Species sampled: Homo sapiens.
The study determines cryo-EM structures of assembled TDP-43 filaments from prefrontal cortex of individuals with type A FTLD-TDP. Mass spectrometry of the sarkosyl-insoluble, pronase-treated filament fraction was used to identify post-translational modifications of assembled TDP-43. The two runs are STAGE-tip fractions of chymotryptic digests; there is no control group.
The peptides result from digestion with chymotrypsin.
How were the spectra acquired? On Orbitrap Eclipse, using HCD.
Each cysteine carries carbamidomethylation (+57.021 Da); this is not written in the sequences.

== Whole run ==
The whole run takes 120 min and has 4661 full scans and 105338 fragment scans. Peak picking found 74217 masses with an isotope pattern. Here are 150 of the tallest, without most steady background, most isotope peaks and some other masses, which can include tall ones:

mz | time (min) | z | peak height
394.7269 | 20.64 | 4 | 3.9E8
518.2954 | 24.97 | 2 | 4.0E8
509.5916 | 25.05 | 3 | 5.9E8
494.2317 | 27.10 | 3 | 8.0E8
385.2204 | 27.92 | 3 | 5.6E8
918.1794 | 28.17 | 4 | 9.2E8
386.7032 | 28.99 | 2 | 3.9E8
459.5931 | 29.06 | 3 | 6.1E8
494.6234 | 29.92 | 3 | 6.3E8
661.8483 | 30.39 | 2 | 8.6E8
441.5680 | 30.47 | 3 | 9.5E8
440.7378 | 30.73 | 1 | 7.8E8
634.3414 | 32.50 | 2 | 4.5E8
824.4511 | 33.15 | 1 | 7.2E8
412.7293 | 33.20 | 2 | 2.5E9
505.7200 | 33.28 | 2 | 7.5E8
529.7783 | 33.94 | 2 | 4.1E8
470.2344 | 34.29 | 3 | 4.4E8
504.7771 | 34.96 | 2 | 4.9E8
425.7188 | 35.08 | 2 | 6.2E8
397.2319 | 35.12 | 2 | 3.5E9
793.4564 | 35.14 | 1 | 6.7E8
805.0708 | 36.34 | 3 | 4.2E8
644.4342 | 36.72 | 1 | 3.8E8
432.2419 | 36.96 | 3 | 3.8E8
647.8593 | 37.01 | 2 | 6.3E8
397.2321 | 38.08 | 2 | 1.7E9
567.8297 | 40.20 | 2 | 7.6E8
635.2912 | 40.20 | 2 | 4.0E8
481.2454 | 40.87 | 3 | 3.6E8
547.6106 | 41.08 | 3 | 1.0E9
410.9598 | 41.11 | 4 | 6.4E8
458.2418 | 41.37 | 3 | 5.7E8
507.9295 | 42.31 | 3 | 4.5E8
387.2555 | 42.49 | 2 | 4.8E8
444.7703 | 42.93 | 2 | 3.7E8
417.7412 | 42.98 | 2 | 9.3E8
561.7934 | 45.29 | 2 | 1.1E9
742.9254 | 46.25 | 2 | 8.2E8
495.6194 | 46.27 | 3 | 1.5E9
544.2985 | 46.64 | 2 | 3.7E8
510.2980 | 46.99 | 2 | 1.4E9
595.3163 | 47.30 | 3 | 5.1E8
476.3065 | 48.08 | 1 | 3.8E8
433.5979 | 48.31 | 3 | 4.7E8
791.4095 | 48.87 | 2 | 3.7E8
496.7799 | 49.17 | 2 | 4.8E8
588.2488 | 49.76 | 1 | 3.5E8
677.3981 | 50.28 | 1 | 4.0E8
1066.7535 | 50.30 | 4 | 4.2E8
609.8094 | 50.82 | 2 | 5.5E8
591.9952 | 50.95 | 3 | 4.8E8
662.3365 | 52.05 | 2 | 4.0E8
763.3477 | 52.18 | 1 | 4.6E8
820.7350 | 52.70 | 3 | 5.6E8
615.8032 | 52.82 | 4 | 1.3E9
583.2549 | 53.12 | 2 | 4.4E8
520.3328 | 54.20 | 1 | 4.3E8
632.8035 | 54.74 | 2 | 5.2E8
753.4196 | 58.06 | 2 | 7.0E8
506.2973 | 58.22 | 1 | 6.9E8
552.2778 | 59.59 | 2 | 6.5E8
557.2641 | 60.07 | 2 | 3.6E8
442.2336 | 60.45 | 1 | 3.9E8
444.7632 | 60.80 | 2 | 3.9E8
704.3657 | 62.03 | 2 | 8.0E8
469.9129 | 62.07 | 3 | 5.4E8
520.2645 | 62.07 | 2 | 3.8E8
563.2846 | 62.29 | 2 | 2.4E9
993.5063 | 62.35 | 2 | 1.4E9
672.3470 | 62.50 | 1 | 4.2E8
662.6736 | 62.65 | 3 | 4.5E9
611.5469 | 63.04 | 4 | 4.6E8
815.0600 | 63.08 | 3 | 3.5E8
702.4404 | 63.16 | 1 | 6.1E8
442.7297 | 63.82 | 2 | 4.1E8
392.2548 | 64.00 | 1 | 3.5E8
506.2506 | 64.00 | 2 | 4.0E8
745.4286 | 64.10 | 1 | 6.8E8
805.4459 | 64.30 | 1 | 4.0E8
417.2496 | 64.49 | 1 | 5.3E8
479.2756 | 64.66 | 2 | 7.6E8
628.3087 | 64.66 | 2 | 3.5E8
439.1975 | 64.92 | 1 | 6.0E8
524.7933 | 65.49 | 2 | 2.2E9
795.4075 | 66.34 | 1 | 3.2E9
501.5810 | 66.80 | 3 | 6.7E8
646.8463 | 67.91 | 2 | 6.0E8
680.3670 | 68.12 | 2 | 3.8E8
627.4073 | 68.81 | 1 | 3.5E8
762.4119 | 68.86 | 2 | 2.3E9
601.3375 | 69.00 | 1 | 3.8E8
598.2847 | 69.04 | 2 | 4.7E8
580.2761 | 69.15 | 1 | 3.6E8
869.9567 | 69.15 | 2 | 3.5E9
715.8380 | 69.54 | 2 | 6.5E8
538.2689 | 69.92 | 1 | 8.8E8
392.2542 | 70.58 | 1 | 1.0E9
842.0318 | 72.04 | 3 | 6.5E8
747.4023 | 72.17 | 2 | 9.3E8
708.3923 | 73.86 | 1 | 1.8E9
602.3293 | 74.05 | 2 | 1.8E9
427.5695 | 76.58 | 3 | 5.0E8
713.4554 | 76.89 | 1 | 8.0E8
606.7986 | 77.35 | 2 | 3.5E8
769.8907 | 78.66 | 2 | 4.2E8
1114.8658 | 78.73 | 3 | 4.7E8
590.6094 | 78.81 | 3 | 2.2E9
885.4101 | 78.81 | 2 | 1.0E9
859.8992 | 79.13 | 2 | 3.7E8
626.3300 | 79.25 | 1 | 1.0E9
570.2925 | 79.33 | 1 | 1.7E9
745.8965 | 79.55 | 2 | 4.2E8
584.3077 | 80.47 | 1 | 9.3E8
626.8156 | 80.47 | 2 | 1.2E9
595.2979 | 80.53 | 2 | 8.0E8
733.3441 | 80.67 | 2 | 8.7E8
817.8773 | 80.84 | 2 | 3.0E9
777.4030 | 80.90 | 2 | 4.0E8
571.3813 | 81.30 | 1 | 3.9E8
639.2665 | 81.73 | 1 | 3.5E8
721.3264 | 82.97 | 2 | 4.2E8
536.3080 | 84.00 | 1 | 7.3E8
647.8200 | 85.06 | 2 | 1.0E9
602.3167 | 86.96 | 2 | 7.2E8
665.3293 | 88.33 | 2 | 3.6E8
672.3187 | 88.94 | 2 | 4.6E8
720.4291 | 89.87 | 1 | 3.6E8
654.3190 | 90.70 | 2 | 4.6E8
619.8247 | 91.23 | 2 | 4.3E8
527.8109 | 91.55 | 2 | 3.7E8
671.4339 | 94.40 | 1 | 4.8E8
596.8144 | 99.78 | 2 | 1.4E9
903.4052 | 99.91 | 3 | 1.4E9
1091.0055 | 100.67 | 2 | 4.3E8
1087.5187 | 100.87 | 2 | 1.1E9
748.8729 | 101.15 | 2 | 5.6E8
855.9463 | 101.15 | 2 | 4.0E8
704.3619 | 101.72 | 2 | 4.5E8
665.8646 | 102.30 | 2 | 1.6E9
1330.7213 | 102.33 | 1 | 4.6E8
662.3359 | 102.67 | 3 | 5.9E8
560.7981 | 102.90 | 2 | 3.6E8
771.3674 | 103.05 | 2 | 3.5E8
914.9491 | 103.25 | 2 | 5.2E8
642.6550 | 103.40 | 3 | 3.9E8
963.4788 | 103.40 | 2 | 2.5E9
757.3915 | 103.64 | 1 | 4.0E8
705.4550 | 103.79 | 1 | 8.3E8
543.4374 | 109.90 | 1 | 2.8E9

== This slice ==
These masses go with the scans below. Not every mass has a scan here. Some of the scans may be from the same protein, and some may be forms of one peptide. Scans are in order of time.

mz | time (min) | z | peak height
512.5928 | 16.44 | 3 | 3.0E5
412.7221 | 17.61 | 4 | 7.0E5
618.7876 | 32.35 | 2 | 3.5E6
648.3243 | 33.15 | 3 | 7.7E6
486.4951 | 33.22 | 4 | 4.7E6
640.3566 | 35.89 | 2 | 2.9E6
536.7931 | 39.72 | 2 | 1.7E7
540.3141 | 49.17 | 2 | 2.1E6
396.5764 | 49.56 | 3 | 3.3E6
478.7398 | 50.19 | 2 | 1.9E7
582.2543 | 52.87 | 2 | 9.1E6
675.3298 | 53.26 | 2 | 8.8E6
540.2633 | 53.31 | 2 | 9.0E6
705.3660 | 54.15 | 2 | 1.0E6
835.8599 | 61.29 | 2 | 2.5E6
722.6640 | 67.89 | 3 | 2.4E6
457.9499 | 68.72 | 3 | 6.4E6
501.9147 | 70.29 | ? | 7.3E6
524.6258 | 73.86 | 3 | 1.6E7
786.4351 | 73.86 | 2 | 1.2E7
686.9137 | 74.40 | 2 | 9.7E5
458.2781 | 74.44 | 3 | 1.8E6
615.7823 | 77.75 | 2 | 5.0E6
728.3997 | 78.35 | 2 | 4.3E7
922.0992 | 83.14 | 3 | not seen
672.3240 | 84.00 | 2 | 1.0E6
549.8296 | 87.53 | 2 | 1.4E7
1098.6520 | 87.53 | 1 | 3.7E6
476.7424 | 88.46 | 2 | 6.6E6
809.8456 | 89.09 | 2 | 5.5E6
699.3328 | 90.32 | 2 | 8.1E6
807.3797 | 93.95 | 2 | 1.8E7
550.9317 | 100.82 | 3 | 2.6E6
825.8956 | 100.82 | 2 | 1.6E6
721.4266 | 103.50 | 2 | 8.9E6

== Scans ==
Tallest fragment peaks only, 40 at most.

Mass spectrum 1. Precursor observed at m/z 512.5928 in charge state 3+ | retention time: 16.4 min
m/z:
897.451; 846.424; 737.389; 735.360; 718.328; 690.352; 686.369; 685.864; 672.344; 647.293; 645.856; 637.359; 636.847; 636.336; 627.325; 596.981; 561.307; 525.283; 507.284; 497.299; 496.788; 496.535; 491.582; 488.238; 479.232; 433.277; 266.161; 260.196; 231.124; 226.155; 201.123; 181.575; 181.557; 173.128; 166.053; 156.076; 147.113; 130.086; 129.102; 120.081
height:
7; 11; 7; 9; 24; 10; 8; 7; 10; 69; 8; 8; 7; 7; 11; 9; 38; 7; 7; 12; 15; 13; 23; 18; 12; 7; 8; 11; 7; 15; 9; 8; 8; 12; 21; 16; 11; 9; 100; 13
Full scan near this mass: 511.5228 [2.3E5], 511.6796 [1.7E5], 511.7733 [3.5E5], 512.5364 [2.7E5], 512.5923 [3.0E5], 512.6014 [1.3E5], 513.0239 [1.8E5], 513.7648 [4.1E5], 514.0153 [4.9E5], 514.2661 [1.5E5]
Peptide: FNRNDAKEPKAVM[Oxidation] [confident]
From: Arf-GAP with dual PH domain-containing protein 1 (ADAP1, O75689)
Identified fragments:
  166.053 y1
  561.307 y5
  690.352 y6
  647.293 b5
  718.328 b6
  846.424 b7
  488.238 b8^2
  636.336 b11^2
  685.864 b12^2
  201.123 y2-64
  672.344 y6-18
  479.232 b8-18^2
  627.325 b11-18^2
  226.155 int. PK
  120.081 F immonium
  686.369 b12^2 iso1

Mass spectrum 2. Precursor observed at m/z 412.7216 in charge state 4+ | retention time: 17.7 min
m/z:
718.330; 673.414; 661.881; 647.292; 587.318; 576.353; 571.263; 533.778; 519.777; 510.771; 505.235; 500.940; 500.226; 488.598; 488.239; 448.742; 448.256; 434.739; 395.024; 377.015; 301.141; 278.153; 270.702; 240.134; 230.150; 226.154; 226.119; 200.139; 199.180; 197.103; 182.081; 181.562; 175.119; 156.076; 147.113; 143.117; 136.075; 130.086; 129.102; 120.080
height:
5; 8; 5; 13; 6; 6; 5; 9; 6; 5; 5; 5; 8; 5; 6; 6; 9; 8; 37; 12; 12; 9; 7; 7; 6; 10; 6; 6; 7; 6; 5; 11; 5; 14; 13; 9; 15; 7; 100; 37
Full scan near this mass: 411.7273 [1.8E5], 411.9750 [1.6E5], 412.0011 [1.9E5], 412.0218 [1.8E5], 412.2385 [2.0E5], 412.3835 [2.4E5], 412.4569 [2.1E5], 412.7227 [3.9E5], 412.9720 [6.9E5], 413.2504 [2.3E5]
Relative to scan 1, the neutral mass is about 112.10 Da heavier. The peaks in common include that scan's b5, b6 and b8^2. Moved by the same mass: that scan's y1 to 278.153 (y2 here), y5 to 673.414 (y6 here).
Peptide: FNRNDAKEPKAVMK [confident]
From: Arf-GAP with dual PH domain-containing protein 1 (ADAP1, O75689)
Identified fragments:
  147.113 y1
  278.153 y2
  448.256 y4
  576.353 y5
  673.414 y6
  500.940 y13^3
  647.292 b5
  718.330 b6
  488.239 b8^2
  129.102 y1-18
  130.086 y1-17
  500.226 int. NRND
  120.080 F immonium

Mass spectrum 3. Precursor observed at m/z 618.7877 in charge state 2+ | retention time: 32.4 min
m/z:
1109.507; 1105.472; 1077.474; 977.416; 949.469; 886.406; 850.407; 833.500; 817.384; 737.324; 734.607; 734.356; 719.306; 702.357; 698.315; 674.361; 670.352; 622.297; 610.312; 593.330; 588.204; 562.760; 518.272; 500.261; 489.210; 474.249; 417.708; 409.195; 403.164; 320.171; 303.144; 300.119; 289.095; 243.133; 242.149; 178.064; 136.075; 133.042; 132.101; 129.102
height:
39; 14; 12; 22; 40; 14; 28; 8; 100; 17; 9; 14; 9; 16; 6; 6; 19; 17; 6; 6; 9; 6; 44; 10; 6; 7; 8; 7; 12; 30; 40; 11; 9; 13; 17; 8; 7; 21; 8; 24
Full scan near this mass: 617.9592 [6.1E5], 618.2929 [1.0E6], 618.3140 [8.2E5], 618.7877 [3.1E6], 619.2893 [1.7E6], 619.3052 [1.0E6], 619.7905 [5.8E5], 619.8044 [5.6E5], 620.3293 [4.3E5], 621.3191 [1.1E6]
Peptide: YRPTPSDCQL [confident]
From: Arf-GAP with dual PH domain-containing protein 1 (ADAP1, O75689)
Identified fragments:
  132.101 y1
  719.306 y6
  320.171 b2
  518.272 b4
  702.357 b6
  817.384 b7
  409.195 b7^2
  977.416 b8
  489.210 b8^2
  1105.472 b9
  242.149 y2-18
  243.133 y2-17
  403.164 y3-17
  303.144 b2-17
  500.261 b4-18
  674.361 a6
  1077.474 a9
  289.095 int. CQ
  300.119 int. PSD
  588.204 int. PSDCQ
  133.042 C(cam) immonium
  136.075 Y immonium

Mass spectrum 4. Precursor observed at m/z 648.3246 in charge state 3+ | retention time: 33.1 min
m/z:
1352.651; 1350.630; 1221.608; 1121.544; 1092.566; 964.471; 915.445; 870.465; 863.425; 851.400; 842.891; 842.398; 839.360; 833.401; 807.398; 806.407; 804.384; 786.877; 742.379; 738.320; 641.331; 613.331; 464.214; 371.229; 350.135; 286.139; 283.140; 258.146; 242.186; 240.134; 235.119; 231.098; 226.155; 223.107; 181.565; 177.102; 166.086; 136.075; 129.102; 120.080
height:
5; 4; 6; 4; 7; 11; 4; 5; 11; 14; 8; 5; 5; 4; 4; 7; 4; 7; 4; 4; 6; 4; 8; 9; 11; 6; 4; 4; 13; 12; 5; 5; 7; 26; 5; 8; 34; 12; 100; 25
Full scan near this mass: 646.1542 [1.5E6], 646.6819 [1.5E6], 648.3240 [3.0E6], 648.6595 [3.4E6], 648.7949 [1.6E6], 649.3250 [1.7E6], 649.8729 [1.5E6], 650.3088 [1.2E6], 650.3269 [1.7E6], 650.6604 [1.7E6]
Peptide: LKEGYMEKTGPKQTEGF [confident]
From: Arf-GAP with dual PH domain-containing protein 1 (ADAP1, O75689)
Identified fragments:
  166.086 y1
  223.107 y2
  806.407 y7
  863.425 y8
  964.471 y9
  1092.566 y10
  1221.608 y11
  1352.651 y12
  786.877 y14^2
  915.445 y16^2
  242.186 b2
  371.229 b3
  851.400 b7
  226.155 int. PK
  231.098 int. TE
  240.134 int. KE-18
  258.146 int. KE
  350.135 int. EGY
  120.080 F immonium
  136.075 Y immonium

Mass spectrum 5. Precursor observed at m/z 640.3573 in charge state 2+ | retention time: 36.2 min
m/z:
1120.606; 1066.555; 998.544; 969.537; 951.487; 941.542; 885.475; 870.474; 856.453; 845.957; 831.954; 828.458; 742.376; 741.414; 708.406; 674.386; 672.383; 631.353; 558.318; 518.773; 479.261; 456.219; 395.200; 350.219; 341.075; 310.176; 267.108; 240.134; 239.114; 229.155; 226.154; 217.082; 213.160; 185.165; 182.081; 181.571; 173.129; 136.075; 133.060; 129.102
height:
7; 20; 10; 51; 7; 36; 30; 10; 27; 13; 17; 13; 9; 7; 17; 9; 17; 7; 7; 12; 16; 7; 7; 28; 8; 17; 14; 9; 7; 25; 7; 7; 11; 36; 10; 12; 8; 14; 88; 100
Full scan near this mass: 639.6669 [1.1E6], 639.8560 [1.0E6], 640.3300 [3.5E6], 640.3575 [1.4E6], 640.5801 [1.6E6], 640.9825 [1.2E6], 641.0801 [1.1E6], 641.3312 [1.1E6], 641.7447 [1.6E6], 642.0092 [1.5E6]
Peptide: VLTEREGALKY with an M+1 precursor [fairly confident]
From: Arf-GAP with dual PH domain-containing protein 1 (ADAP1, O75689)
Identified fragments:
  182.081 y1
  310.176 y2
  1066.555 y9
  213.160 b2
  856.453 b8
  969.537 b9
  185.165 a2
  828.458 a8
  941.542 a9
  136.075 Y immonium

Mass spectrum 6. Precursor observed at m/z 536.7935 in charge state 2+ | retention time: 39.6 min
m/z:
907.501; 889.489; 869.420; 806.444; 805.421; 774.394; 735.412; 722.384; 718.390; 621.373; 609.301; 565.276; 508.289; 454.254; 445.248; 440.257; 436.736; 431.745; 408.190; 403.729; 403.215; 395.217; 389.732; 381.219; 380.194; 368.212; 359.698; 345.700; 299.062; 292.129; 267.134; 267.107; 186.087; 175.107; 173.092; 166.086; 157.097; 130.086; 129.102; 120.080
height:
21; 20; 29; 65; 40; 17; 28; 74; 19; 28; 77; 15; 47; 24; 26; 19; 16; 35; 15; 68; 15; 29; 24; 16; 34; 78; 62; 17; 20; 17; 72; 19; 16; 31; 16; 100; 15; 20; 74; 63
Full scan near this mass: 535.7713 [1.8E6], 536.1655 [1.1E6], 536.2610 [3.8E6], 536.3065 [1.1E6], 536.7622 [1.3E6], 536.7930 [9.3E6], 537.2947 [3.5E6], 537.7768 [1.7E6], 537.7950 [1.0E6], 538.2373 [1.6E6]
Peptide: KIEHLNATF [confident]
From: Arf-GAP with dual PH domain-containing protein 1 (ADAP1, O75689)
Identified fragments:
  166.086 y1
  267.134 y2
  508.289 b4
  621.373 b5
  735.412 b6
  368.212 b6^2
  806.444 b7
  403.729 b7^2
  907.501 b8
  454.254 b8^2
  718.390 b6-17
  359.698 b6-17^2
  395.217 b7-17^2
  889.489 b8-18
  445.248 b8-18^2
  173.092 int. AT
  186.087 int. NA
  267.107 int. EH
  380.194 int. IEH
  120.080 F immonium

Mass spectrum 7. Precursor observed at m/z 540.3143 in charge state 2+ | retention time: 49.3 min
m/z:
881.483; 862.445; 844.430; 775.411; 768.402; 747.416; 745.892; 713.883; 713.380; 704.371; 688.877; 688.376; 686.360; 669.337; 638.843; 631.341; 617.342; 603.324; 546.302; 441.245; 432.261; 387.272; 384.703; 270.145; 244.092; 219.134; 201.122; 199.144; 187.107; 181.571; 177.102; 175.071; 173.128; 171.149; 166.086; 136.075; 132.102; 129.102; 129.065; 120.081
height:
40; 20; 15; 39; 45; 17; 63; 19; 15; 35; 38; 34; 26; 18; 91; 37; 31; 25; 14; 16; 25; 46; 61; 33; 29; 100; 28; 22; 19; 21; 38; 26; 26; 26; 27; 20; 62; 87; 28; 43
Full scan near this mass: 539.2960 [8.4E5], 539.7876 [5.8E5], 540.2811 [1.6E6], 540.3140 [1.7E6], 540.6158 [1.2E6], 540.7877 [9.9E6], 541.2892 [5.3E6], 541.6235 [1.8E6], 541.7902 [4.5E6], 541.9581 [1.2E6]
Peptide: VVLHEDVRL [fairly confident]
From: Medium-chain acyl-CoA ligase ACSF2, mitochondrial (ACSF2, Q96CM8)
Identified fragments:
  132.102 y1
  387.272 y3
  631.341 y5
  768.402 y6
  384.703 y6^2
  881.483 y7
  441.245 y7^2
  199.144 b2
  171.149 a2
Apparently also in the isolation window: GFKVNASASSL (2+), giving y2 219.134, b4 432.261, b5 546.302, b6 617.342, b7 704.371, b8 775.411, b9 862.445

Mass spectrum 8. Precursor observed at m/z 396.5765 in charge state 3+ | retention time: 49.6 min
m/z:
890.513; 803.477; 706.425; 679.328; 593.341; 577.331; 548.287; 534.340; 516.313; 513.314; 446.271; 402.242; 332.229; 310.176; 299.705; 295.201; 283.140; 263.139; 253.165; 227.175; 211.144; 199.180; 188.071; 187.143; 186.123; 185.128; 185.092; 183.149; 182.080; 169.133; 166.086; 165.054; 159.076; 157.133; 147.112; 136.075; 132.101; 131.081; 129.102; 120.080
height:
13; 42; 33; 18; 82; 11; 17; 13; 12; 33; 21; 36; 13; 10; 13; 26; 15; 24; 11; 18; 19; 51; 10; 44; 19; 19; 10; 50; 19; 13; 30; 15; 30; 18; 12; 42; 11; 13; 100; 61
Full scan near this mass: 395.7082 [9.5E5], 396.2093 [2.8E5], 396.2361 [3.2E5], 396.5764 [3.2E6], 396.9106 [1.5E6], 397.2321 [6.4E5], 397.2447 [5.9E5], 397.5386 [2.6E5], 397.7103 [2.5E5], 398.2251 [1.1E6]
Peptide: ILASPIFNGKK [confident]
From: Medium-chain acyl-CoA ligase ACSF2, mitochondrial (ACSF2, Q96CM8)
Identified fragments:
  147.112 y1
  332.229 y3
  446.271 y4
  593.341 y5
  706.425 y6
  803.477 y7
  402.242 y7^2
  890.513 y8
  227.175 b2
  129.102 y1-18
  199.180 a2
  120.080 F immonium

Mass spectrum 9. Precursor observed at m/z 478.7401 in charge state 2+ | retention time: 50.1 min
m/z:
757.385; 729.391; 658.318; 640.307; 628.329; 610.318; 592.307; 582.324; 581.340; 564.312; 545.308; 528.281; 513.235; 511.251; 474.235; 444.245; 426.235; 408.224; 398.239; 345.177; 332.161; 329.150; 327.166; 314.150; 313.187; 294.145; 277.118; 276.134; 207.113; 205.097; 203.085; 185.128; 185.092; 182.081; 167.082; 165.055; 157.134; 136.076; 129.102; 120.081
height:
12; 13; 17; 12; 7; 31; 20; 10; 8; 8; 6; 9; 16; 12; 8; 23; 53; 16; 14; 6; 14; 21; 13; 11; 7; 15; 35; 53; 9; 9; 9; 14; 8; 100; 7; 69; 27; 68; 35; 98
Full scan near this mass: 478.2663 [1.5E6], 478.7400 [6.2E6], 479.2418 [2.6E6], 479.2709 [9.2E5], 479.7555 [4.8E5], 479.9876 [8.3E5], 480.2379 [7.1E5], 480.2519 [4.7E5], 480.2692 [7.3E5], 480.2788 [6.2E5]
Peptide: ESKVPSFY [confident]
From: Arf-GAP with dual PH domain-containing protein 1 (ADAP1, O75689)
Identified fragments:
  182.081 y1
  329.150 y2
  513.235 y4
  345.177 b3
  444.245 b4
  628.329 b6
  327.166 b3-18
  426.235 b4-18
  610.318 b6-18
  757.385 b7-18
  167.082 int. PS-18
  185.092 int. PS
  314.150 int. PSF-18
  332.161 int. PSF
  120.081 F immonium
  136.076 Y immonium

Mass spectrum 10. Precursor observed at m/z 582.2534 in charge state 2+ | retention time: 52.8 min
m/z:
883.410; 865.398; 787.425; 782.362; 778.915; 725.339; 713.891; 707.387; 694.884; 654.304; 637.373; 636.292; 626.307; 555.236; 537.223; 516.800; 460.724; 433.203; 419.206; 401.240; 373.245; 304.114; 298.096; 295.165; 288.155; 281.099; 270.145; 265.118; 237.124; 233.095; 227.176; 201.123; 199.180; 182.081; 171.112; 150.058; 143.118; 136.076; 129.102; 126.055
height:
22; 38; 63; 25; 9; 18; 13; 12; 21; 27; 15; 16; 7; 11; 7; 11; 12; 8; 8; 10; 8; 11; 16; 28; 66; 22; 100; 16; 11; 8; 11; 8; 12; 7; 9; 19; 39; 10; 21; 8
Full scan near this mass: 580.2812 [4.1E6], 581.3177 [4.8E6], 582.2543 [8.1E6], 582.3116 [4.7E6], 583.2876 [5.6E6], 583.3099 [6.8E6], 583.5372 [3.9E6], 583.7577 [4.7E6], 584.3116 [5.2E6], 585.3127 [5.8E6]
Peptide: HCLGSVAGTMM [confident]
From: Medium-chain acyl-CoA ligase ACSF2, mitochondrial (ACSF2, Q96CM8)
Identified fragments:
  150.058 y1
  281.099 y2
  298.096 b2
  555.236 b5
  654.304 b6
  725.339 b7
  782.362 b8
  883.410 b9
  537.223 b5-18
  636.292 b6-18
  865.398 b9-18
  433.203 b9-18^2
  626.307 a6

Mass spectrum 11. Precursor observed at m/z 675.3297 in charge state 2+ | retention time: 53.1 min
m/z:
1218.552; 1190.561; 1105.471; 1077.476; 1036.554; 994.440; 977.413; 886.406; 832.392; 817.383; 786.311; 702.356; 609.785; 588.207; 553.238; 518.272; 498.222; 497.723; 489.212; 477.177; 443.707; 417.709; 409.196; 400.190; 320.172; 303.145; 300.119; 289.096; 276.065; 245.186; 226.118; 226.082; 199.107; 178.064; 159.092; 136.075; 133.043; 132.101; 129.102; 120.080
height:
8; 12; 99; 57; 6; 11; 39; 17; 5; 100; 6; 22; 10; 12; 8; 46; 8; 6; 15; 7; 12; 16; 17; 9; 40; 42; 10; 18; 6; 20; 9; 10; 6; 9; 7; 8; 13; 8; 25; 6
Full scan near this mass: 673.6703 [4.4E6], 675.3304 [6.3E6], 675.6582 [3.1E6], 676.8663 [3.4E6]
Against scan 3, this peptide measures about 113.08 Da heavier. Recurring here: scan 3's b4, b6, b7, b7^2, b8, b8^2, b9 and y1. Shifted by that mass: scan 3's y6 to 832.392 (y7 here).
Peptide: YRPTPSDCQLL [confident]
From: Arf-GAP with dual PH domain-containing protein 1 (ADAP1, O75689)
Identified fragments:
  132.101 y1
  245.186 y2
  832.392 y7
  320.172 b2
  518.272 b4
  702.356 b6
  817.383 b7
  409.196 b7^2
  977.413 b8
  489.212 b8^2
  1105.471 b9
  553.238 b9^2
  1218.552 b10
  609.785 b10^2
  303.145 b2-17
  1077.476 a9
  1190.561 a10
  199.107 int. PT
  276.065 int. DC
  289.096 int. CQ
  300.119 int. PSD
  498.222 int. PTPSD
  588.207 int. PSDCQ
  133.043 C(cam) immonium
  136.075 Y immonium

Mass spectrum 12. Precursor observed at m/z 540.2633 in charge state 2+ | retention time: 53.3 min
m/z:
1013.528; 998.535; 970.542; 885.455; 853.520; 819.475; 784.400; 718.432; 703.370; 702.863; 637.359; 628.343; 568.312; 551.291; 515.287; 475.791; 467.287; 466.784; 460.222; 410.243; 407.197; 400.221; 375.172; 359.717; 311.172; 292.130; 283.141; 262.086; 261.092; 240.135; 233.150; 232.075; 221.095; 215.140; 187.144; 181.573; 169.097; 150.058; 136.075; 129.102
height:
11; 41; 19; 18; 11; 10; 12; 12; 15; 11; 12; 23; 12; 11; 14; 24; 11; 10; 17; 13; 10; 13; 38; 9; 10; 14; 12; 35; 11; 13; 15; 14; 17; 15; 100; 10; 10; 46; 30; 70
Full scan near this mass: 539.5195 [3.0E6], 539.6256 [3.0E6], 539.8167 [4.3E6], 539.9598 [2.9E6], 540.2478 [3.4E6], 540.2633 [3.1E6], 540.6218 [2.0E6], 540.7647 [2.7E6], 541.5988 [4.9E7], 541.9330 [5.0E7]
Peptide: VSVNPAYQAM [fairly confident]
From: Medium-chain acyl-CoA ligase ACSF2, mitochondrial (ACSF2, Q96CM8)
Identified fragments:
  150.058 y1
  221.095 y2
  400.221 b4
  568.312 b6
  169.097 b2-18
  551.291 b6-17
  136.075 Y immonium

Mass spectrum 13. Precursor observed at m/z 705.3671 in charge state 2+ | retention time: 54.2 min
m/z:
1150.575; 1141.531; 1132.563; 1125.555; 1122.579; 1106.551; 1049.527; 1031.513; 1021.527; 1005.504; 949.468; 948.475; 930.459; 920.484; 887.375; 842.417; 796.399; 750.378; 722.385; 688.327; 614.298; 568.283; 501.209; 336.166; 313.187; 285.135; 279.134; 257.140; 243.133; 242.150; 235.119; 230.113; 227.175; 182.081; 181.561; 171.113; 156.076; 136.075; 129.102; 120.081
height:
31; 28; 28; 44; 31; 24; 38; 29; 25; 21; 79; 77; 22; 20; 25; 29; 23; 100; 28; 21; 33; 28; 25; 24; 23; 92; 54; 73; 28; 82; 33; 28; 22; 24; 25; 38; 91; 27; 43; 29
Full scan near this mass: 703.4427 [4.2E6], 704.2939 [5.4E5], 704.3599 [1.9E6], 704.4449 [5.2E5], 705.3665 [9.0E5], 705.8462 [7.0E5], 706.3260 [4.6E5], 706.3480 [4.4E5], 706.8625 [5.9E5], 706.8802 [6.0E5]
Peptide: SLERYTPTTTQL [fairly confident]
From: Netrin receptor UNC5D (UNC5D, Q6UXZ4)
Identified fragments:
  750.378 b6
  948.475 b8
  1049.527 b9
  1150.575 b10
  242.150 y2-18
  243.133 y2-17
  930.459 b8-18
  1031.513 b9-18
  1132.563 b10-18
  722.385 a6
  920.484 a8
  1021.527 a9
  1122.579 a10
  136.075 Y immonium

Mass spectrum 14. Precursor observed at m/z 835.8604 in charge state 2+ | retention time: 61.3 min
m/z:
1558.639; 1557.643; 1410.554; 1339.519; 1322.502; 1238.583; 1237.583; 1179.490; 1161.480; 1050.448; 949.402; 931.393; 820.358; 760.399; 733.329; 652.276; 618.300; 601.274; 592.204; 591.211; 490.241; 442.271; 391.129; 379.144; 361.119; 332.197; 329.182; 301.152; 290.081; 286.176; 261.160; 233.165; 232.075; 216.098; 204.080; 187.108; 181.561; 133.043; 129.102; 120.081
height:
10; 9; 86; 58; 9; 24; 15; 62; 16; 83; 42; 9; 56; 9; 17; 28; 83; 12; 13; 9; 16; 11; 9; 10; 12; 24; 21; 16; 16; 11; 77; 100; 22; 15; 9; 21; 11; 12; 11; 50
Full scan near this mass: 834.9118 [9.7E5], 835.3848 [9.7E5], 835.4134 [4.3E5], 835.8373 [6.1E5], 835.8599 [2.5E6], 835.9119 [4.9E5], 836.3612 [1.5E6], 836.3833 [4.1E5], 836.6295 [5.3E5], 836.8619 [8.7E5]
Peptide: LFACETESDQREW [confident]
From: Arf-GAP with dual PH domain-containing protein 1 (ADAP1, O75689)
Identified fragments:
  490.241 y3
  618.300 y4
  733.329 y5
  820.358 y6
  949.402 y7
  1050.448 y8
  1179.490 y9
  1339.519 y10
  1410.554 y11
  261.160 b2
  332.197 b3
  601.274 y4-17
  931.393 y7-18
  1161.480 y9-18
  1322.502 y10-17
  233.165 a2
  204.080 int. AC-28
  232.075 int. AC
  290.081 int. CE
  361.119 int. ACE
  379.144 int. FAC
  391.129 int. CET
  120.081 F immonium
  133.043 C(cam) immonium

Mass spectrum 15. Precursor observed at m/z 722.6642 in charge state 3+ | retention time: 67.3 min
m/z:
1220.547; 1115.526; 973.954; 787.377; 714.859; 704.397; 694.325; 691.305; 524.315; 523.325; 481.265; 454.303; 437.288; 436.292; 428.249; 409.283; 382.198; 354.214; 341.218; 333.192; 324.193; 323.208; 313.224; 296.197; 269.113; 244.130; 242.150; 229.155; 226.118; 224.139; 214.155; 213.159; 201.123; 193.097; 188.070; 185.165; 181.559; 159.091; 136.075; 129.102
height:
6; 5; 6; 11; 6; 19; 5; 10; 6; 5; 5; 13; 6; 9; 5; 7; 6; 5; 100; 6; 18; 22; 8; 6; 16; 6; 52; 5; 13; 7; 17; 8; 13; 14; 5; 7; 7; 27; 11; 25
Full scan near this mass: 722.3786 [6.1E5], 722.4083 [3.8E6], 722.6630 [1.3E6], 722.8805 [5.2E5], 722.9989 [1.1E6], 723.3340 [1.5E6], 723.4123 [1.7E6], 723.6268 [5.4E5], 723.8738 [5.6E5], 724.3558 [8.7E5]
Peptide: GYWGEPQKTEEAVDQDKW [tentative]
From: Medium-chain acyl-CoA ligase ACSF2, mitochondrial (ACSF2, Q96CM8), if the peptide is right
Identified fragments:
  333.192 y2
  691.305 y5
  1220.547 y10
  787.377 y13^2
  193.097 a2
  136.075 Y immonium
  159.091 W immonium

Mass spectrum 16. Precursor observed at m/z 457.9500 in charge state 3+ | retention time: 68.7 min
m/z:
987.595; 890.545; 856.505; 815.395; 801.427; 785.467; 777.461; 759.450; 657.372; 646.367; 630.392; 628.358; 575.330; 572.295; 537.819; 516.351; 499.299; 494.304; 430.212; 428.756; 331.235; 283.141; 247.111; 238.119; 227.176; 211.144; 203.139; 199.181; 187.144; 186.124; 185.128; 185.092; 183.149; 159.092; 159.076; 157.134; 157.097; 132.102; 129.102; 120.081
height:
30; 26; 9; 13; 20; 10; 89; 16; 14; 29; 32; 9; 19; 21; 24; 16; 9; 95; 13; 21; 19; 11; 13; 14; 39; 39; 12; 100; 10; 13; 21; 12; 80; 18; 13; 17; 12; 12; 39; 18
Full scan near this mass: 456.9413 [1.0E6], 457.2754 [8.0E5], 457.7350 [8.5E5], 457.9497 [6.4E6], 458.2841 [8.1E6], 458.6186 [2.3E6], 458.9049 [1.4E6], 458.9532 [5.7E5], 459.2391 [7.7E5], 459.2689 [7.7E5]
Against scan 8, this peptide measures about 184.12 Da heavier. Shared peaks include that scan's b2. Moved by the same mass: that scan's y1 to 331.235 (y3 here), y3 to 516.351 (y5 here), y4 to 630.392 (y6 here), y5 to 777.461 (y7 here), y6 to 890.545 (y8 here).
Peptide: ILASPIFNGKKAL [confident]
From: Medium-chain acyl-CoA ligase ACSF2, mitochondrial (ACSF2, Q96CM8)
Identified fragments:
  132.102 y1
  203.139 y2
  331.235 y3
  516.351 y5
  630.392 y6
  777.461 y7
  890.545 y8
  987.595 y9
  494.304 y9^2
  537.819 y10^2
  227.176 b2
  185.128 y2-18
  199.181 a2
  157.097 int. SP-28
  159.076 int. AS
  183.149 int. PI-28
  185.092 int. SP
  186.124 int. GK
  211.144 int. PI
  657.372 int. PIFNGK
  120.081 F immonium

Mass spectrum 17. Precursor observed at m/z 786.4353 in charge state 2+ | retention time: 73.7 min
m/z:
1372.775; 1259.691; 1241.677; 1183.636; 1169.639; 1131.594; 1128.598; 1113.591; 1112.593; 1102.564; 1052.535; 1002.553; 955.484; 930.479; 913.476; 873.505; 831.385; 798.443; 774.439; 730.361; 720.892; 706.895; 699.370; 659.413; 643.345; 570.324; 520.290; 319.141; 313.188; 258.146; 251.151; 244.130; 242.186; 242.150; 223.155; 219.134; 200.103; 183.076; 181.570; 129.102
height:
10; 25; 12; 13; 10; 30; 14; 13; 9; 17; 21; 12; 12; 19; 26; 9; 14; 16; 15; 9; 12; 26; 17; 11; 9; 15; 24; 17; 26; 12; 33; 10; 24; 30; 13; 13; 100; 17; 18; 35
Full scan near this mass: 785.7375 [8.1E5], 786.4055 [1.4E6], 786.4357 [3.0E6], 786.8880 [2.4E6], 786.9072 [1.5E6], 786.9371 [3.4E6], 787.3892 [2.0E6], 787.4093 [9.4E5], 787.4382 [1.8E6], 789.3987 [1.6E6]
Peptide: AQLKEEVDKAASGLL [confident]
From: Medium-chain acyl-CoA ligase ACSF2, mitochondrial (ACSF2, Q96CM8)
Identified fragments:
  659.413 y7
  774.439 y8
  873.505 y9
  1002.553 y10
  1131.594 y11
  1259.691 y12
  1372.775 y13
  200.103 b2
  313.188 b3
  570.324 b5
  699.370 b6
  798.443 b7
  1112.593 b10
  1183.636 b11
  720.892 b14^2
  1113.591 y11-18
  1241.677 y12-18
  183.076 b2-17
  242.150 int. QL
  242.186 int. LK
  244.130 int. DK
  258.146 int. KE

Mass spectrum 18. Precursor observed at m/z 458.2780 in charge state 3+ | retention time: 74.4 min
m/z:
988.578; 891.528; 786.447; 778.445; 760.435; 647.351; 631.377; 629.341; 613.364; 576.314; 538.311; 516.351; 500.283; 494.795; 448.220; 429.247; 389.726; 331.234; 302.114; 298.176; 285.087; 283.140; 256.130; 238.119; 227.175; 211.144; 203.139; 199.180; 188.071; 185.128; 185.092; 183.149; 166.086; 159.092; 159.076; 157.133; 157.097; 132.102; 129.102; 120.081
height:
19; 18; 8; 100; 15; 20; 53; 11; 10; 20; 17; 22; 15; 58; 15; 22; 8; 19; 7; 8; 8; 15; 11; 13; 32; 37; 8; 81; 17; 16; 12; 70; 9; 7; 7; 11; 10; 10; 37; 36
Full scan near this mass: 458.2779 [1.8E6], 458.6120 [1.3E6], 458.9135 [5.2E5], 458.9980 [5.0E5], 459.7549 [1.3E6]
Against scan 16, the neutral mass is about 0.98 Da heavier. The peaks in common include scan 16's b2, y1, y2, y3 and y5. Shifted by that mass, divided by the ion's charge: that scan's y6 to 631.377, y7 to 778.445, y8 to 891.528, y9 to 988.578, y9^2 to 494.795.
Peptide: ILASPIFN[Deamidated]GKKAL [confident]
From: Medium-chain acyl-CoA ligase ACSF2, mitochondrial (ACSF2, Q96CM8)
Identified fragments:
  132.102 y1
  203.139 y2
  331.234 y3
  516.351 y5
  631.377 y6
  778.445 y7
  389.726 y7^2
  891.528 y8
  988.578 y9
  494.795 y9^2
  538.311 y10^2
  227.175 b2
  185.128 y2-18
  199.180 a2
  157.097 int. SP-28
  159.076 int. AS
  183.149 int. PI-28
  185.092 int. SP
  211.144 int. PI
  238.119 int. ASP-18
  256.130 int. ASP
  298.176 int. SPI
  429.247 int. N[Deamidated]GKK
  448.220 int. FN[Deamidated]GK
  120.081 F immonium

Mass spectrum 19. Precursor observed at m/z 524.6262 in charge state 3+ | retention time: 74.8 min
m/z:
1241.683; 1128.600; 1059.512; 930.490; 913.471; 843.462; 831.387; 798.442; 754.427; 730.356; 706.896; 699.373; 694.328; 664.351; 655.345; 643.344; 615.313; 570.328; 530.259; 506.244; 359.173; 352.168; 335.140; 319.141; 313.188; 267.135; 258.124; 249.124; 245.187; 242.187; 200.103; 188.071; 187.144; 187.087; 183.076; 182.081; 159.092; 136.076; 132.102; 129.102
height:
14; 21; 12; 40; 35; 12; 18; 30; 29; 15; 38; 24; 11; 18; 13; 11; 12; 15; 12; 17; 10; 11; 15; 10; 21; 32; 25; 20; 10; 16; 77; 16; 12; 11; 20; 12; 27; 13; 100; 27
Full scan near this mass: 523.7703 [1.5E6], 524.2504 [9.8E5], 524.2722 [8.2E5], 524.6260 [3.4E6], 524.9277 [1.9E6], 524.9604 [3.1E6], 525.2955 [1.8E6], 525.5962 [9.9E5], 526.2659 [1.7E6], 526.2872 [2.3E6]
Same neutral mass as scan 17, in a different charge state. Shared peaks include scan 17's b2, b3, b5, b6 and b7.
Peptide: AQLKEEVDKAASGLL [confident]
From: Medium-chain acyl-CoA ligase ACSF2, mitochondrial (ACSF2, Q96CM8)
Identified fragments:
  132.102 y1
  245.187 y2
  200.103 b2
  313.188 b3
  570.328 b5
  699.373 b6
  798.442 b7
  913.471 b8
  664.351 b13^2
  1241.683 y12-18
  183.076 b2-17
  655.345 b13-18^2
  242.187 int. LK

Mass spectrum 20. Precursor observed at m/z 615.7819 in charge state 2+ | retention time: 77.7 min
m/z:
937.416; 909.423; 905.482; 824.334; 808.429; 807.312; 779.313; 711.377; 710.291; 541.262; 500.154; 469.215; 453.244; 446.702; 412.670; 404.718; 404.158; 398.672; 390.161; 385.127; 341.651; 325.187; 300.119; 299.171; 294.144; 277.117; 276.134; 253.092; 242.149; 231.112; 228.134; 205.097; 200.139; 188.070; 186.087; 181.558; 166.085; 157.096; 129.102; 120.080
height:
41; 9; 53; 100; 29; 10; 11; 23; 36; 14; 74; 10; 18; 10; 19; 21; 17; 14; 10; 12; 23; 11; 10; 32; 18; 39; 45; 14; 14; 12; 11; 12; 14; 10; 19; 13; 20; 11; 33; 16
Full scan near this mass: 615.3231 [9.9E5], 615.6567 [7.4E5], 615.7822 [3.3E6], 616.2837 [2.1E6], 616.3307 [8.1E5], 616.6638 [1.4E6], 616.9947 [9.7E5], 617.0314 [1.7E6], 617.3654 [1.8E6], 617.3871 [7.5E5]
Peptide: SCHDPINIQF [confident]
From: Medium-chain acyl-CoA ligase ACSF2, mitochondrial (ACSF2, Q96CM8)
Identified fragments:
  166.085 y1
  294.144 y2
  385.127 b3
  500.154 b4
  710.291 b6
  824.334 b7
  412.670 b7^2
  937.416 b8
  469.215 b8^2
  276.134 y2-18
  277.117 y2-17
  807.312 b7-17
  404.158 b7-17^2
  909.423 a8
  200.139 int. IN-28
  228.134 int. IN
  242.149 int. IQ
  253.092 int. HD
  325.187 int. PIN
  120.080 F immonium

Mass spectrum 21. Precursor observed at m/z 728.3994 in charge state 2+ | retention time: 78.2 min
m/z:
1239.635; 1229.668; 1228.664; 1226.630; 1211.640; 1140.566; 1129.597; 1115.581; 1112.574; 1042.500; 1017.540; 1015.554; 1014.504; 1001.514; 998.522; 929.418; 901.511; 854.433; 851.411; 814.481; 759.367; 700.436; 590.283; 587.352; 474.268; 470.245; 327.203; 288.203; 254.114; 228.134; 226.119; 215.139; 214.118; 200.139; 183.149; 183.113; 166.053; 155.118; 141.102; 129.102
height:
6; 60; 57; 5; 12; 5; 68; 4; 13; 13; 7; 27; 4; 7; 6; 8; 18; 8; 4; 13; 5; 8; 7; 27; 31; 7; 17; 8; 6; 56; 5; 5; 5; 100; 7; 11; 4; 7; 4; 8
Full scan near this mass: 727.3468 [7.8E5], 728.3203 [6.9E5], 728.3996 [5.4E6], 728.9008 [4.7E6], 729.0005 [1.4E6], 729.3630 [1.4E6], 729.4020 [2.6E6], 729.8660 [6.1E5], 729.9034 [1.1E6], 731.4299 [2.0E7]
Peptide: NIVNNSNILGERL [confident]
From: Medium-chain acyl-CoA ligase ACSF2, mitochondrial (ACSF2, Q96CM8)
Identified fragments:
  288.203 y2
  474.268 y4
  587.352 y5
  700.436 y6
  814.481 y7
  901.511 y8
  1015.554 y9
  1129.597 y10
  1228.664 y11
  228.134 b2
  327.203 b3
  998.522 y9-17
  1112.574 y10-17
  1211.640 y11-17
  200.139 a2
  214.118 int. VN
  1229.668 y11 iso1

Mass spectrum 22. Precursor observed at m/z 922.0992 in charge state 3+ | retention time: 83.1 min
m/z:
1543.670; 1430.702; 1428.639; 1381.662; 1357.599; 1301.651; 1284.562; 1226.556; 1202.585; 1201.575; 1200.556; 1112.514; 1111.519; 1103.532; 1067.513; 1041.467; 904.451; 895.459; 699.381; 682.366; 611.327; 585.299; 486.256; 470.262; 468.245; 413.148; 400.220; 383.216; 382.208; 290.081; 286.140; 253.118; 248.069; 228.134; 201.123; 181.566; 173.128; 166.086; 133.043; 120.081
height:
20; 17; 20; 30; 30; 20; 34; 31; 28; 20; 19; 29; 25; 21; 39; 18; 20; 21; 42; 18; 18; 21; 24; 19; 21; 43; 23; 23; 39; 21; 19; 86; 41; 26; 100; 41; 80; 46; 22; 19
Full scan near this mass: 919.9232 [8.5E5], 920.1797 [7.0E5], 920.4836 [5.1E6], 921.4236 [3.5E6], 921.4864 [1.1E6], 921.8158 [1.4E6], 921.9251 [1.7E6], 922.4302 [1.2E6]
Peptide: TSLEVHNEMNEVSGGIGDTRNSAISF [fairly confident]
From: Gamma-aminobutyric acid receptor subunit beta-3 (GABRB3, P28472)
Identified fragments:
  166.086 y1
  253.118 y2
  895.459 y8
  1067.513 y10
  1381.662 y14
  1041.467 b9
  1284.562 b11
  1112.514 b21-17^2
  228.134 int. GGI
  286.140 int. IGD
  120.081 F immonium

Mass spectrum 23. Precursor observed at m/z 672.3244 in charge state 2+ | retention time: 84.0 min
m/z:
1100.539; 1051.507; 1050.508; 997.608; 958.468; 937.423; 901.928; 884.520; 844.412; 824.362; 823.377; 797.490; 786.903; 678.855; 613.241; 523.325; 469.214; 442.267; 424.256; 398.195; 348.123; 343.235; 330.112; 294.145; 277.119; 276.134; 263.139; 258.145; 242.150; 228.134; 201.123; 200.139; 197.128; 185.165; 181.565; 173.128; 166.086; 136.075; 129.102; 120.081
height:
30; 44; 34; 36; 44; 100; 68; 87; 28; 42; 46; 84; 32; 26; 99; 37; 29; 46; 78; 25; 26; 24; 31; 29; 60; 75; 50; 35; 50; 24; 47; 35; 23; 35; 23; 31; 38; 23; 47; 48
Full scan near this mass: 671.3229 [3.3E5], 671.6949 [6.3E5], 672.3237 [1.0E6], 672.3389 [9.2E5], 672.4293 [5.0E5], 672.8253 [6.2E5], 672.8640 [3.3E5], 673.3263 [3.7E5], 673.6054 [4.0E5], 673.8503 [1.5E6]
Relative to scan 20, this peptide measures about 113.09 Da heavier. Shared peaks include scan 20's y1 and y2. Moved by the same mass, divided by the ion's charge: that scan's b4 to 613.241 (b5 here), b6 to 823.377 (b7 here), b7 to 937.423 (b8 here), b7^2 to 469.214 (b8^2 here), b8 to 1050.508 (b9 here).
Peptide: LSCHDPINIQF [confident]
From: Medium-chain acyl-CoA ligase ACSF2, mitochondrial (ACSF2, Q96CM8)
Identified fragments:
  166.086 y1
  294.145 y2
  201.123 b2
  613.241 b5
  823.377 b7
  937.423 b8
  469.214 b8^2
  1050.508 b9
  276.134 y2-18
  277.119 y2-17
  173.128 a2
  120.081 F immonium
  1051.507 b9 iso1

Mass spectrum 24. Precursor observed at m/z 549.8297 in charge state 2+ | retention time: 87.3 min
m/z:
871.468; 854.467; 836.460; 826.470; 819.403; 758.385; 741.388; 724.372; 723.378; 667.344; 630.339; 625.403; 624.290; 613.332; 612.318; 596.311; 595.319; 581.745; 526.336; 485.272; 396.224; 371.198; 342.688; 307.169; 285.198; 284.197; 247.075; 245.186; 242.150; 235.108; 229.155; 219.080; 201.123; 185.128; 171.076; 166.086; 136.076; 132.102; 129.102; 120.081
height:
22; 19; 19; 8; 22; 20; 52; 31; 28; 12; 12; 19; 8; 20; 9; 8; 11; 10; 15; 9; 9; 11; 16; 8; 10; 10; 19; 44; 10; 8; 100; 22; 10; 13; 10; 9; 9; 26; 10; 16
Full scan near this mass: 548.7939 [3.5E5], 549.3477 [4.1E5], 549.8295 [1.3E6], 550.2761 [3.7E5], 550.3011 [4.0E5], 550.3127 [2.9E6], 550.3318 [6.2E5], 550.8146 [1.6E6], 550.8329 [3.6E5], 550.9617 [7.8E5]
Peptide: QLATAQAGIIL [confident]
From: Medium-chain acyl-CoA ligase ACSF2, mitochondrial (ACSF2, Q96CM8)
Identified fragments:
  132.102 y1
  245.186 y2
  242.150 b2
  485.272 b5
  613.332 b6
  741.388 b8
  854.467 b9
  396.224 b4-18
  595.319 b6-18
  667.344 b7-17
  723.378 b8-18
  836.460 b9-18
  185.128 int. LA
  284.197 int. GII

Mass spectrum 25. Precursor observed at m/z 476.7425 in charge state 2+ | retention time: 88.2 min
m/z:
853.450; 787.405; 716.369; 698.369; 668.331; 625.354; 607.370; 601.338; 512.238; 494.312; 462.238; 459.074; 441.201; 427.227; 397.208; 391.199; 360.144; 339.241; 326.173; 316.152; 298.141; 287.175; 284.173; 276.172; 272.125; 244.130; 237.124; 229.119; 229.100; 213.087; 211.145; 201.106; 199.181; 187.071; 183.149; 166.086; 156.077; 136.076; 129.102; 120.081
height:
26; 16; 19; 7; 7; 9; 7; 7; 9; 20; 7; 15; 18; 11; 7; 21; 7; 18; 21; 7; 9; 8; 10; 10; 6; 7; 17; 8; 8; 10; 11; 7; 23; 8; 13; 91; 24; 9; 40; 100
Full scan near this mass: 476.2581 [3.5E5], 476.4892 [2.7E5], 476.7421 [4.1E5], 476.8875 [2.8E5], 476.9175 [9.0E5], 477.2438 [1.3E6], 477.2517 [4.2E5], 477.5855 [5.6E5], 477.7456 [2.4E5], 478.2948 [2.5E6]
Peptide: FKDPLDAF [fairly confident]
From: Arf-GAP with dual PH domain-containing protein 1 (ADAP1, O75689)
Identified fragments:
  166.086 y1
  237.124 y2
  276.172 b2
  391.199 b3
  601.338 b5
  716.369 b6
  787.405 b7
  183.149 int. PL-28
  187.071 int. DA
  211.145 int. PL
  213.087 int. DP
  229.119 int. LD
  244.130 int. KD
  326.173 int. DPL
  397.208 int. PLDA
  441.201 int. DPLD
  120.081 F immonium

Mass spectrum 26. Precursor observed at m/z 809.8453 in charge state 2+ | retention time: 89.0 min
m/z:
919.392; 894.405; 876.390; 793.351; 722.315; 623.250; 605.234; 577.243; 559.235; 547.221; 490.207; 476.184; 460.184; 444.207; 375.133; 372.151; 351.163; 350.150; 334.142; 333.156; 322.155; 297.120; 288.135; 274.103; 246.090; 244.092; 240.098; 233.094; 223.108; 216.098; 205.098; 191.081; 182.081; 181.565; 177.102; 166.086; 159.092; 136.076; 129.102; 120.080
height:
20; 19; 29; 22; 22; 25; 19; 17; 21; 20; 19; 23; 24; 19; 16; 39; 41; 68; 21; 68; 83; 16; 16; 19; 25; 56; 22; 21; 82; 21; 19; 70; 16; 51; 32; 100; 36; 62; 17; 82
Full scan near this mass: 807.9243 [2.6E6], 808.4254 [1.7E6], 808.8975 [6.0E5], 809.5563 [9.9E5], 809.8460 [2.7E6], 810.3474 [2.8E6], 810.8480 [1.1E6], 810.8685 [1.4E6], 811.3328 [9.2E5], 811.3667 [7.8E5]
Peptide: YWTGDVATMNEQGF [confident]
From: Medium-chain acyl-CoA ligase ACSF2, mitochondrial (ACSF2, Q96CM8)
Identified fragments:
  166.086 y1
  223.108 y2
  351.163 y3
  350.150 b2
  623.250 b5
  722.315 b6
  793.351 b7
  894.405 b8
  205.098 y2-18
  333.156 y3-18
  334.142 y3-17
  490.207 b4-18
  605.234 b5-18
  876.390 b8-18
  322.155 a2
  216.098 int. NE-28
  233.094 int. TM
  244.092 int. NE
  246.090 int. MN
  274.103 int. TGD
  288.135 int. WT
  372.151 int. NEQ
  375.133 int. MNE
  460.184 int. WTGD
  476.184 int. TMNE
  120.080 F immonium
  136.076 Y immonium
  159.092 W immonium

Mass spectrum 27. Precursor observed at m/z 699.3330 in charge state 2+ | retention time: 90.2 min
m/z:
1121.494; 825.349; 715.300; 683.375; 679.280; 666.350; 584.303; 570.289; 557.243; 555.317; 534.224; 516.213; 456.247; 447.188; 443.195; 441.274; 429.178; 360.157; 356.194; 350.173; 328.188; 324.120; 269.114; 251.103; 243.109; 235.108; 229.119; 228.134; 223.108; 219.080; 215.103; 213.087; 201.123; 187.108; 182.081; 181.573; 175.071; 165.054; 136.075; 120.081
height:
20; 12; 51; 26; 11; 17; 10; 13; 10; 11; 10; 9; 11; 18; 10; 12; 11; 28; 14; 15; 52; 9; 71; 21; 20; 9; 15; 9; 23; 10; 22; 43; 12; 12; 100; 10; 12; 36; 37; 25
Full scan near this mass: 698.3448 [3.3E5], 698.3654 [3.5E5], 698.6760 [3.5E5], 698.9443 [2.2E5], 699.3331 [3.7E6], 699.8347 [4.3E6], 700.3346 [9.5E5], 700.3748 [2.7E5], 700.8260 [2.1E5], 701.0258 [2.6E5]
Peptide: VDILNQPDFSSY [confident]
From: Medium-chain acyl-CoA ligase ACSF2, mitochondrial (ACSF2, Q96CM8)
Identified fragments:
  182.081 y1
  269.114 y2
  715.300 y6
  215.103 b2
  328.188 b3
  441.274 b4
  555.317 b5
  683.375 b6
  251.103 y2-18
  825.349 y7-18
  666.350 b6-17
  187.108 a2
  175.071 int. SS
  201.123 int. DI-28
  213.087 int. PD
  228.134 int. LN
  229.119 int. DI
  235.108 int. FS
  243.109 int. NQ
  356.194 int. LNQ
  360.157 int. PDF
  447.188 int. PDFS
  456.247 int. DILN
  534.224 int. PDFSS
  120.081 F immonium
  136.075 Y immonium

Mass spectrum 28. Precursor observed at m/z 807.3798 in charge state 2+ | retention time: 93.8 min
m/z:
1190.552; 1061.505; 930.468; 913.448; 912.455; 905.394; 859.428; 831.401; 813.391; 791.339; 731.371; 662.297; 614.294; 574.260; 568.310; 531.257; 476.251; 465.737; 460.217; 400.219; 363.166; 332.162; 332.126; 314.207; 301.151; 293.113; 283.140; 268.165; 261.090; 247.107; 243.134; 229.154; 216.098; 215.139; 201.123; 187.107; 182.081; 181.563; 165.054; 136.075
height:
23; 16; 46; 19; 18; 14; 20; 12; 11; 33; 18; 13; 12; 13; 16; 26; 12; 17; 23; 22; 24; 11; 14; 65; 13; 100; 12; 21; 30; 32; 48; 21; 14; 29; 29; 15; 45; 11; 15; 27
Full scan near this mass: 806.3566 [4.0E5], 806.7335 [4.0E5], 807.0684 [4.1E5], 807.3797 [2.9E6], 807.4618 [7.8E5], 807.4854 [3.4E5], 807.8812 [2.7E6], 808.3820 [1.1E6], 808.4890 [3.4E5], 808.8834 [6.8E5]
Peptide: VSVNPAYQAMELEY [confident]
From: Medium-chain acyl-CoA ligase ACSF2, mitochondrial (ACSF2, Q96CM8)
Identified fragments:
  182.081 y1
  187.107 b2
  400.219 b4
  568.310 b6
  731.371 b7
  859.428 b8
  930.468 b9
  1061.505 b10
  1190.552 b11
  293.113 y2-18
  268.165 b3-18
  912.455 b9-18
  913.448 b9-17
  215.139 int. EL-28
  243.134 int. EL
  261.090 int. ME
  283.140 int. NPA
  301.151 int. SVN
  332.126 int. AME
  332.162 int. PAY
  363.166 int. AYQ
  460.217 int. PAYQ
  531.257 int. PAYQA
  662.297 int. PAYQAM
  136.075 Y immonium

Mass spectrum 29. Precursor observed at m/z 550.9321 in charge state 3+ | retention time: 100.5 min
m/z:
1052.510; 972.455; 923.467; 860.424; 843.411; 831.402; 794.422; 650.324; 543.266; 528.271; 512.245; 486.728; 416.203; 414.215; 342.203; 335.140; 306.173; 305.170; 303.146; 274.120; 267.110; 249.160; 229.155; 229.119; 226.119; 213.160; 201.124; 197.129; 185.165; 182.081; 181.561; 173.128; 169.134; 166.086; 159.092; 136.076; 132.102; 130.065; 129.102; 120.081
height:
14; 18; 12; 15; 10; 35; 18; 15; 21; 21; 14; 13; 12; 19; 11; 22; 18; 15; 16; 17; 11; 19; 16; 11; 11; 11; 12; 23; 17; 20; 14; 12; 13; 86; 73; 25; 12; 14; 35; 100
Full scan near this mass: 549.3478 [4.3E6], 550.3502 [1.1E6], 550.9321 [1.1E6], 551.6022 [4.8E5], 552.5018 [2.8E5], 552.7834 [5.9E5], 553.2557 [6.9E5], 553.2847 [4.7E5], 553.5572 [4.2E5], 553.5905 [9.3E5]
Peptide: IYHEDGKEIVDWF [confident]
From: Arf-GAP with dual PH domain-containing protein 1 (ADAP1, O75689)
Identified fragments:
  166.086 y1
  414.215 b3
  543.266 b4
  843.411 b7
  972.455 b8
  486.728 b8^2
  650.324 b11^2
  249.160 a2
  267.110 int. HE
  120.081 F immonium
  136.076 Y immonium
  159.092 W immonium

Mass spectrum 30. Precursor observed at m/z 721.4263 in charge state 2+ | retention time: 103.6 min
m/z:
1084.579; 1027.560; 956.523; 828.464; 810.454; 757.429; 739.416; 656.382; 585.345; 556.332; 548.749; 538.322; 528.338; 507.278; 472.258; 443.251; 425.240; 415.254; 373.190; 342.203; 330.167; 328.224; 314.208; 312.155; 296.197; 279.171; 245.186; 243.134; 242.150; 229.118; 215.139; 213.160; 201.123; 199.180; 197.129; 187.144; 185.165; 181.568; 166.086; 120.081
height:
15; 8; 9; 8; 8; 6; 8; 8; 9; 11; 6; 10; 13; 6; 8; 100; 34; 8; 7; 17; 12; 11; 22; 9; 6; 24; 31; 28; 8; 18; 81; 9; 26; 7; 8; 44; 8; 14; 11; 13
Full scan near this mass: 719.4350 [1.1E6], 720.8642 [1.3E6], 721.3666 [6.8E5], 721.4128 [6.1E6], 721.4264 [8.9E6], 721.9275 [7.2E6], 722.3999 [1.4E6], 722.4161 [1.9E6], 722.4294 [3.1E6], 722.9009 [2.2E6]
Against scan 24, the neutral mass is about 343.19 Da heavier. The peaks in common include scan 24's y2. Shifted by that mass: scan 24's b2 to 585.345 (b5 here), b5 to 828.464 (b8 here), b6 to 956.523 (b9 here), b8 to 1084.579 (b11 here).
Peptide: VLMQLATAQAGIIL [confident]
From: Medium-chain acyl-CoA ligase ACSF2, mitochondrial (ACSF2, Q96CM8)
Identified fragments:
  245.186 y2
  213.160 b2
  472.258 b4
  585.345 b5
  656.382 b6
  757.429 b7
  828.464 b8
  956.523 b9
  1027.560 b10
  1084.579 b11
  739.416 b7-18
  810.454 b8-18
  185.165 a2

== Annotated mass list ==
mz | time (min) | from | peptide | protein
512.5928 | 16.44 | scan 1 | FNRNDAKEPKAVM[Oxidation] | ADAP1
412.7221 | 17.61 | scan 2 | FNRNDAKEPKAVMK | ADAP1
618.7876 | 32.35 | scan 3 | YRPTPSDCQL | ADAP1
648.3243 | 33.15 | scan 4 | LKEGYMEKTGPKQTEGF | ADAP1
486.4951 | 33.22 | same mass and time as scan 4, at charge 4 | LKEGYMEKTGPKQTEGF | ADAP1
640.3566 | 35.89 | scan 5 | VLTEREGALKY with an M+1 precursor | ADAP1
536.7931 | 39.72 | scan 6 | KIEHLNATF | ADAP1
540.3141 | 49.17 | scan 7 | VVLHEDVRL | ACSF2
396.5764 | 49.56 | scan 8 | ILASPIFNGKK | ACSF2
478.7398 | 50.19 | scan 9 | ESKVPSFY | ADAP1
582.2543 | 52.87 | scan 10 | HCLGSVAGTMM | ACSF2
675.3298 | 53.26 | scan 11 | YRPTPSDCQLL | ADAP1
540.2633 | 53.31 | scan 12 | VSVNPAYQAM | ACSF2
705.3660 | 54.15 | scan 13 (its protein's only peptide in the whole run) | SLERYTPTTTQL | UNC5D (rests on one peptide)
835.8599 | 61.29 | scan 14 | LFACETESDQREW | ADAP1
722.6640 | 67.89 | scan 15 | GYWGEPQKTEEAVDQDKW (uncertain) | ACSF2, if the peptide is right
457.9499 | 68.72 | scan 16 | ILASPIFNGKKAL | ACSF2
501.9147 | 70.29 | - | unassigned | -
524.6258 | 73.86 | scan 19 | AQLKEEVDKAASGLL | ACSF2
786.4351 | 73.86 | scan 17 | AQLKEEVDKAASGLL | ACSF2
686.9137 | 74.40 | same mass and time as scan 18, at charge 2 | ILASPIFN[Deamidated]GKKAL | ACSF2
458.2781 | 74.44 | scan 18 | ILASPIFN[Deamidated]GKKAL | ACSF2
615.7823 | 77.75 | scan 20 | SCHDPINIQF | ACSF2
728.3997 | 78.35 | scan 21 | NIVNNSNILGERL | ACSF2
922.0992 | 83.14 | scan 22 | TSLEVHNEMNEVSGGIGDTRNSAISF | GABRB3
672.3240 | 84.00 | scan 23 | LSCHDPINIQF | ACSF2
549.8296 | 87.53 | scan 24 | QLATAQAGIIL | ACSF2
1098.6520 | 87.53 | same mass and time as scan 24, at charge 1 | QLATAQAGIIL | ACSF2
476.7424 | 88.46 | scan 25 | FKDPLDAF | ADAP1
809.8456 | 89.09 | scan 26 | YWTGDVATMNEQGF | ACSF2
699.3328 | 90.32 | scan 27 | VDILNQPDFSSY | ACSF2
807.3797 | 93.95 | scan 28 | VSVNPAYQAMELEY | ACSF2
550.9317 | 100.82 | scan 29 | IYHEDGKEIVDWF | ADAP1
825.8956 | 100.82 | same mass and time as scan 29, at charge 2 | IYHEDGKEIVDWF | ADAP1
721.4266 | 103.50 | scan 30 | VLMQLATAQAGIIL | ACSF2

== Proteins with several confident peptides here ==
- Scans 1, 2, 3, 4, 5, 6, 9, 11, 14, 25 and 29: 11 peptides of Arf-GAP with dual PH domain-containing protein 1 (ADAP1, O75689). These scans cover residues 86-104, 152-184, 210-222, 254-270, 285-292 and 335-347 of its 374 residues.
- Scans 7, 8, 10, 12, 16, 17, 18, 19, 20, 21, 23, 24, 26, 27, 28 and 30: 14 peptides of Medium-chain acyl-CoA ligase ACSF2, mitochondrial (ACSF2, Q96CM8). These scans cover residues 92-100, 103-117, 138-165, 252-262, 279-291, 311-321, 330-342, 361-372 and 489-502 of its 615 residues. Scan 15 may belong here too.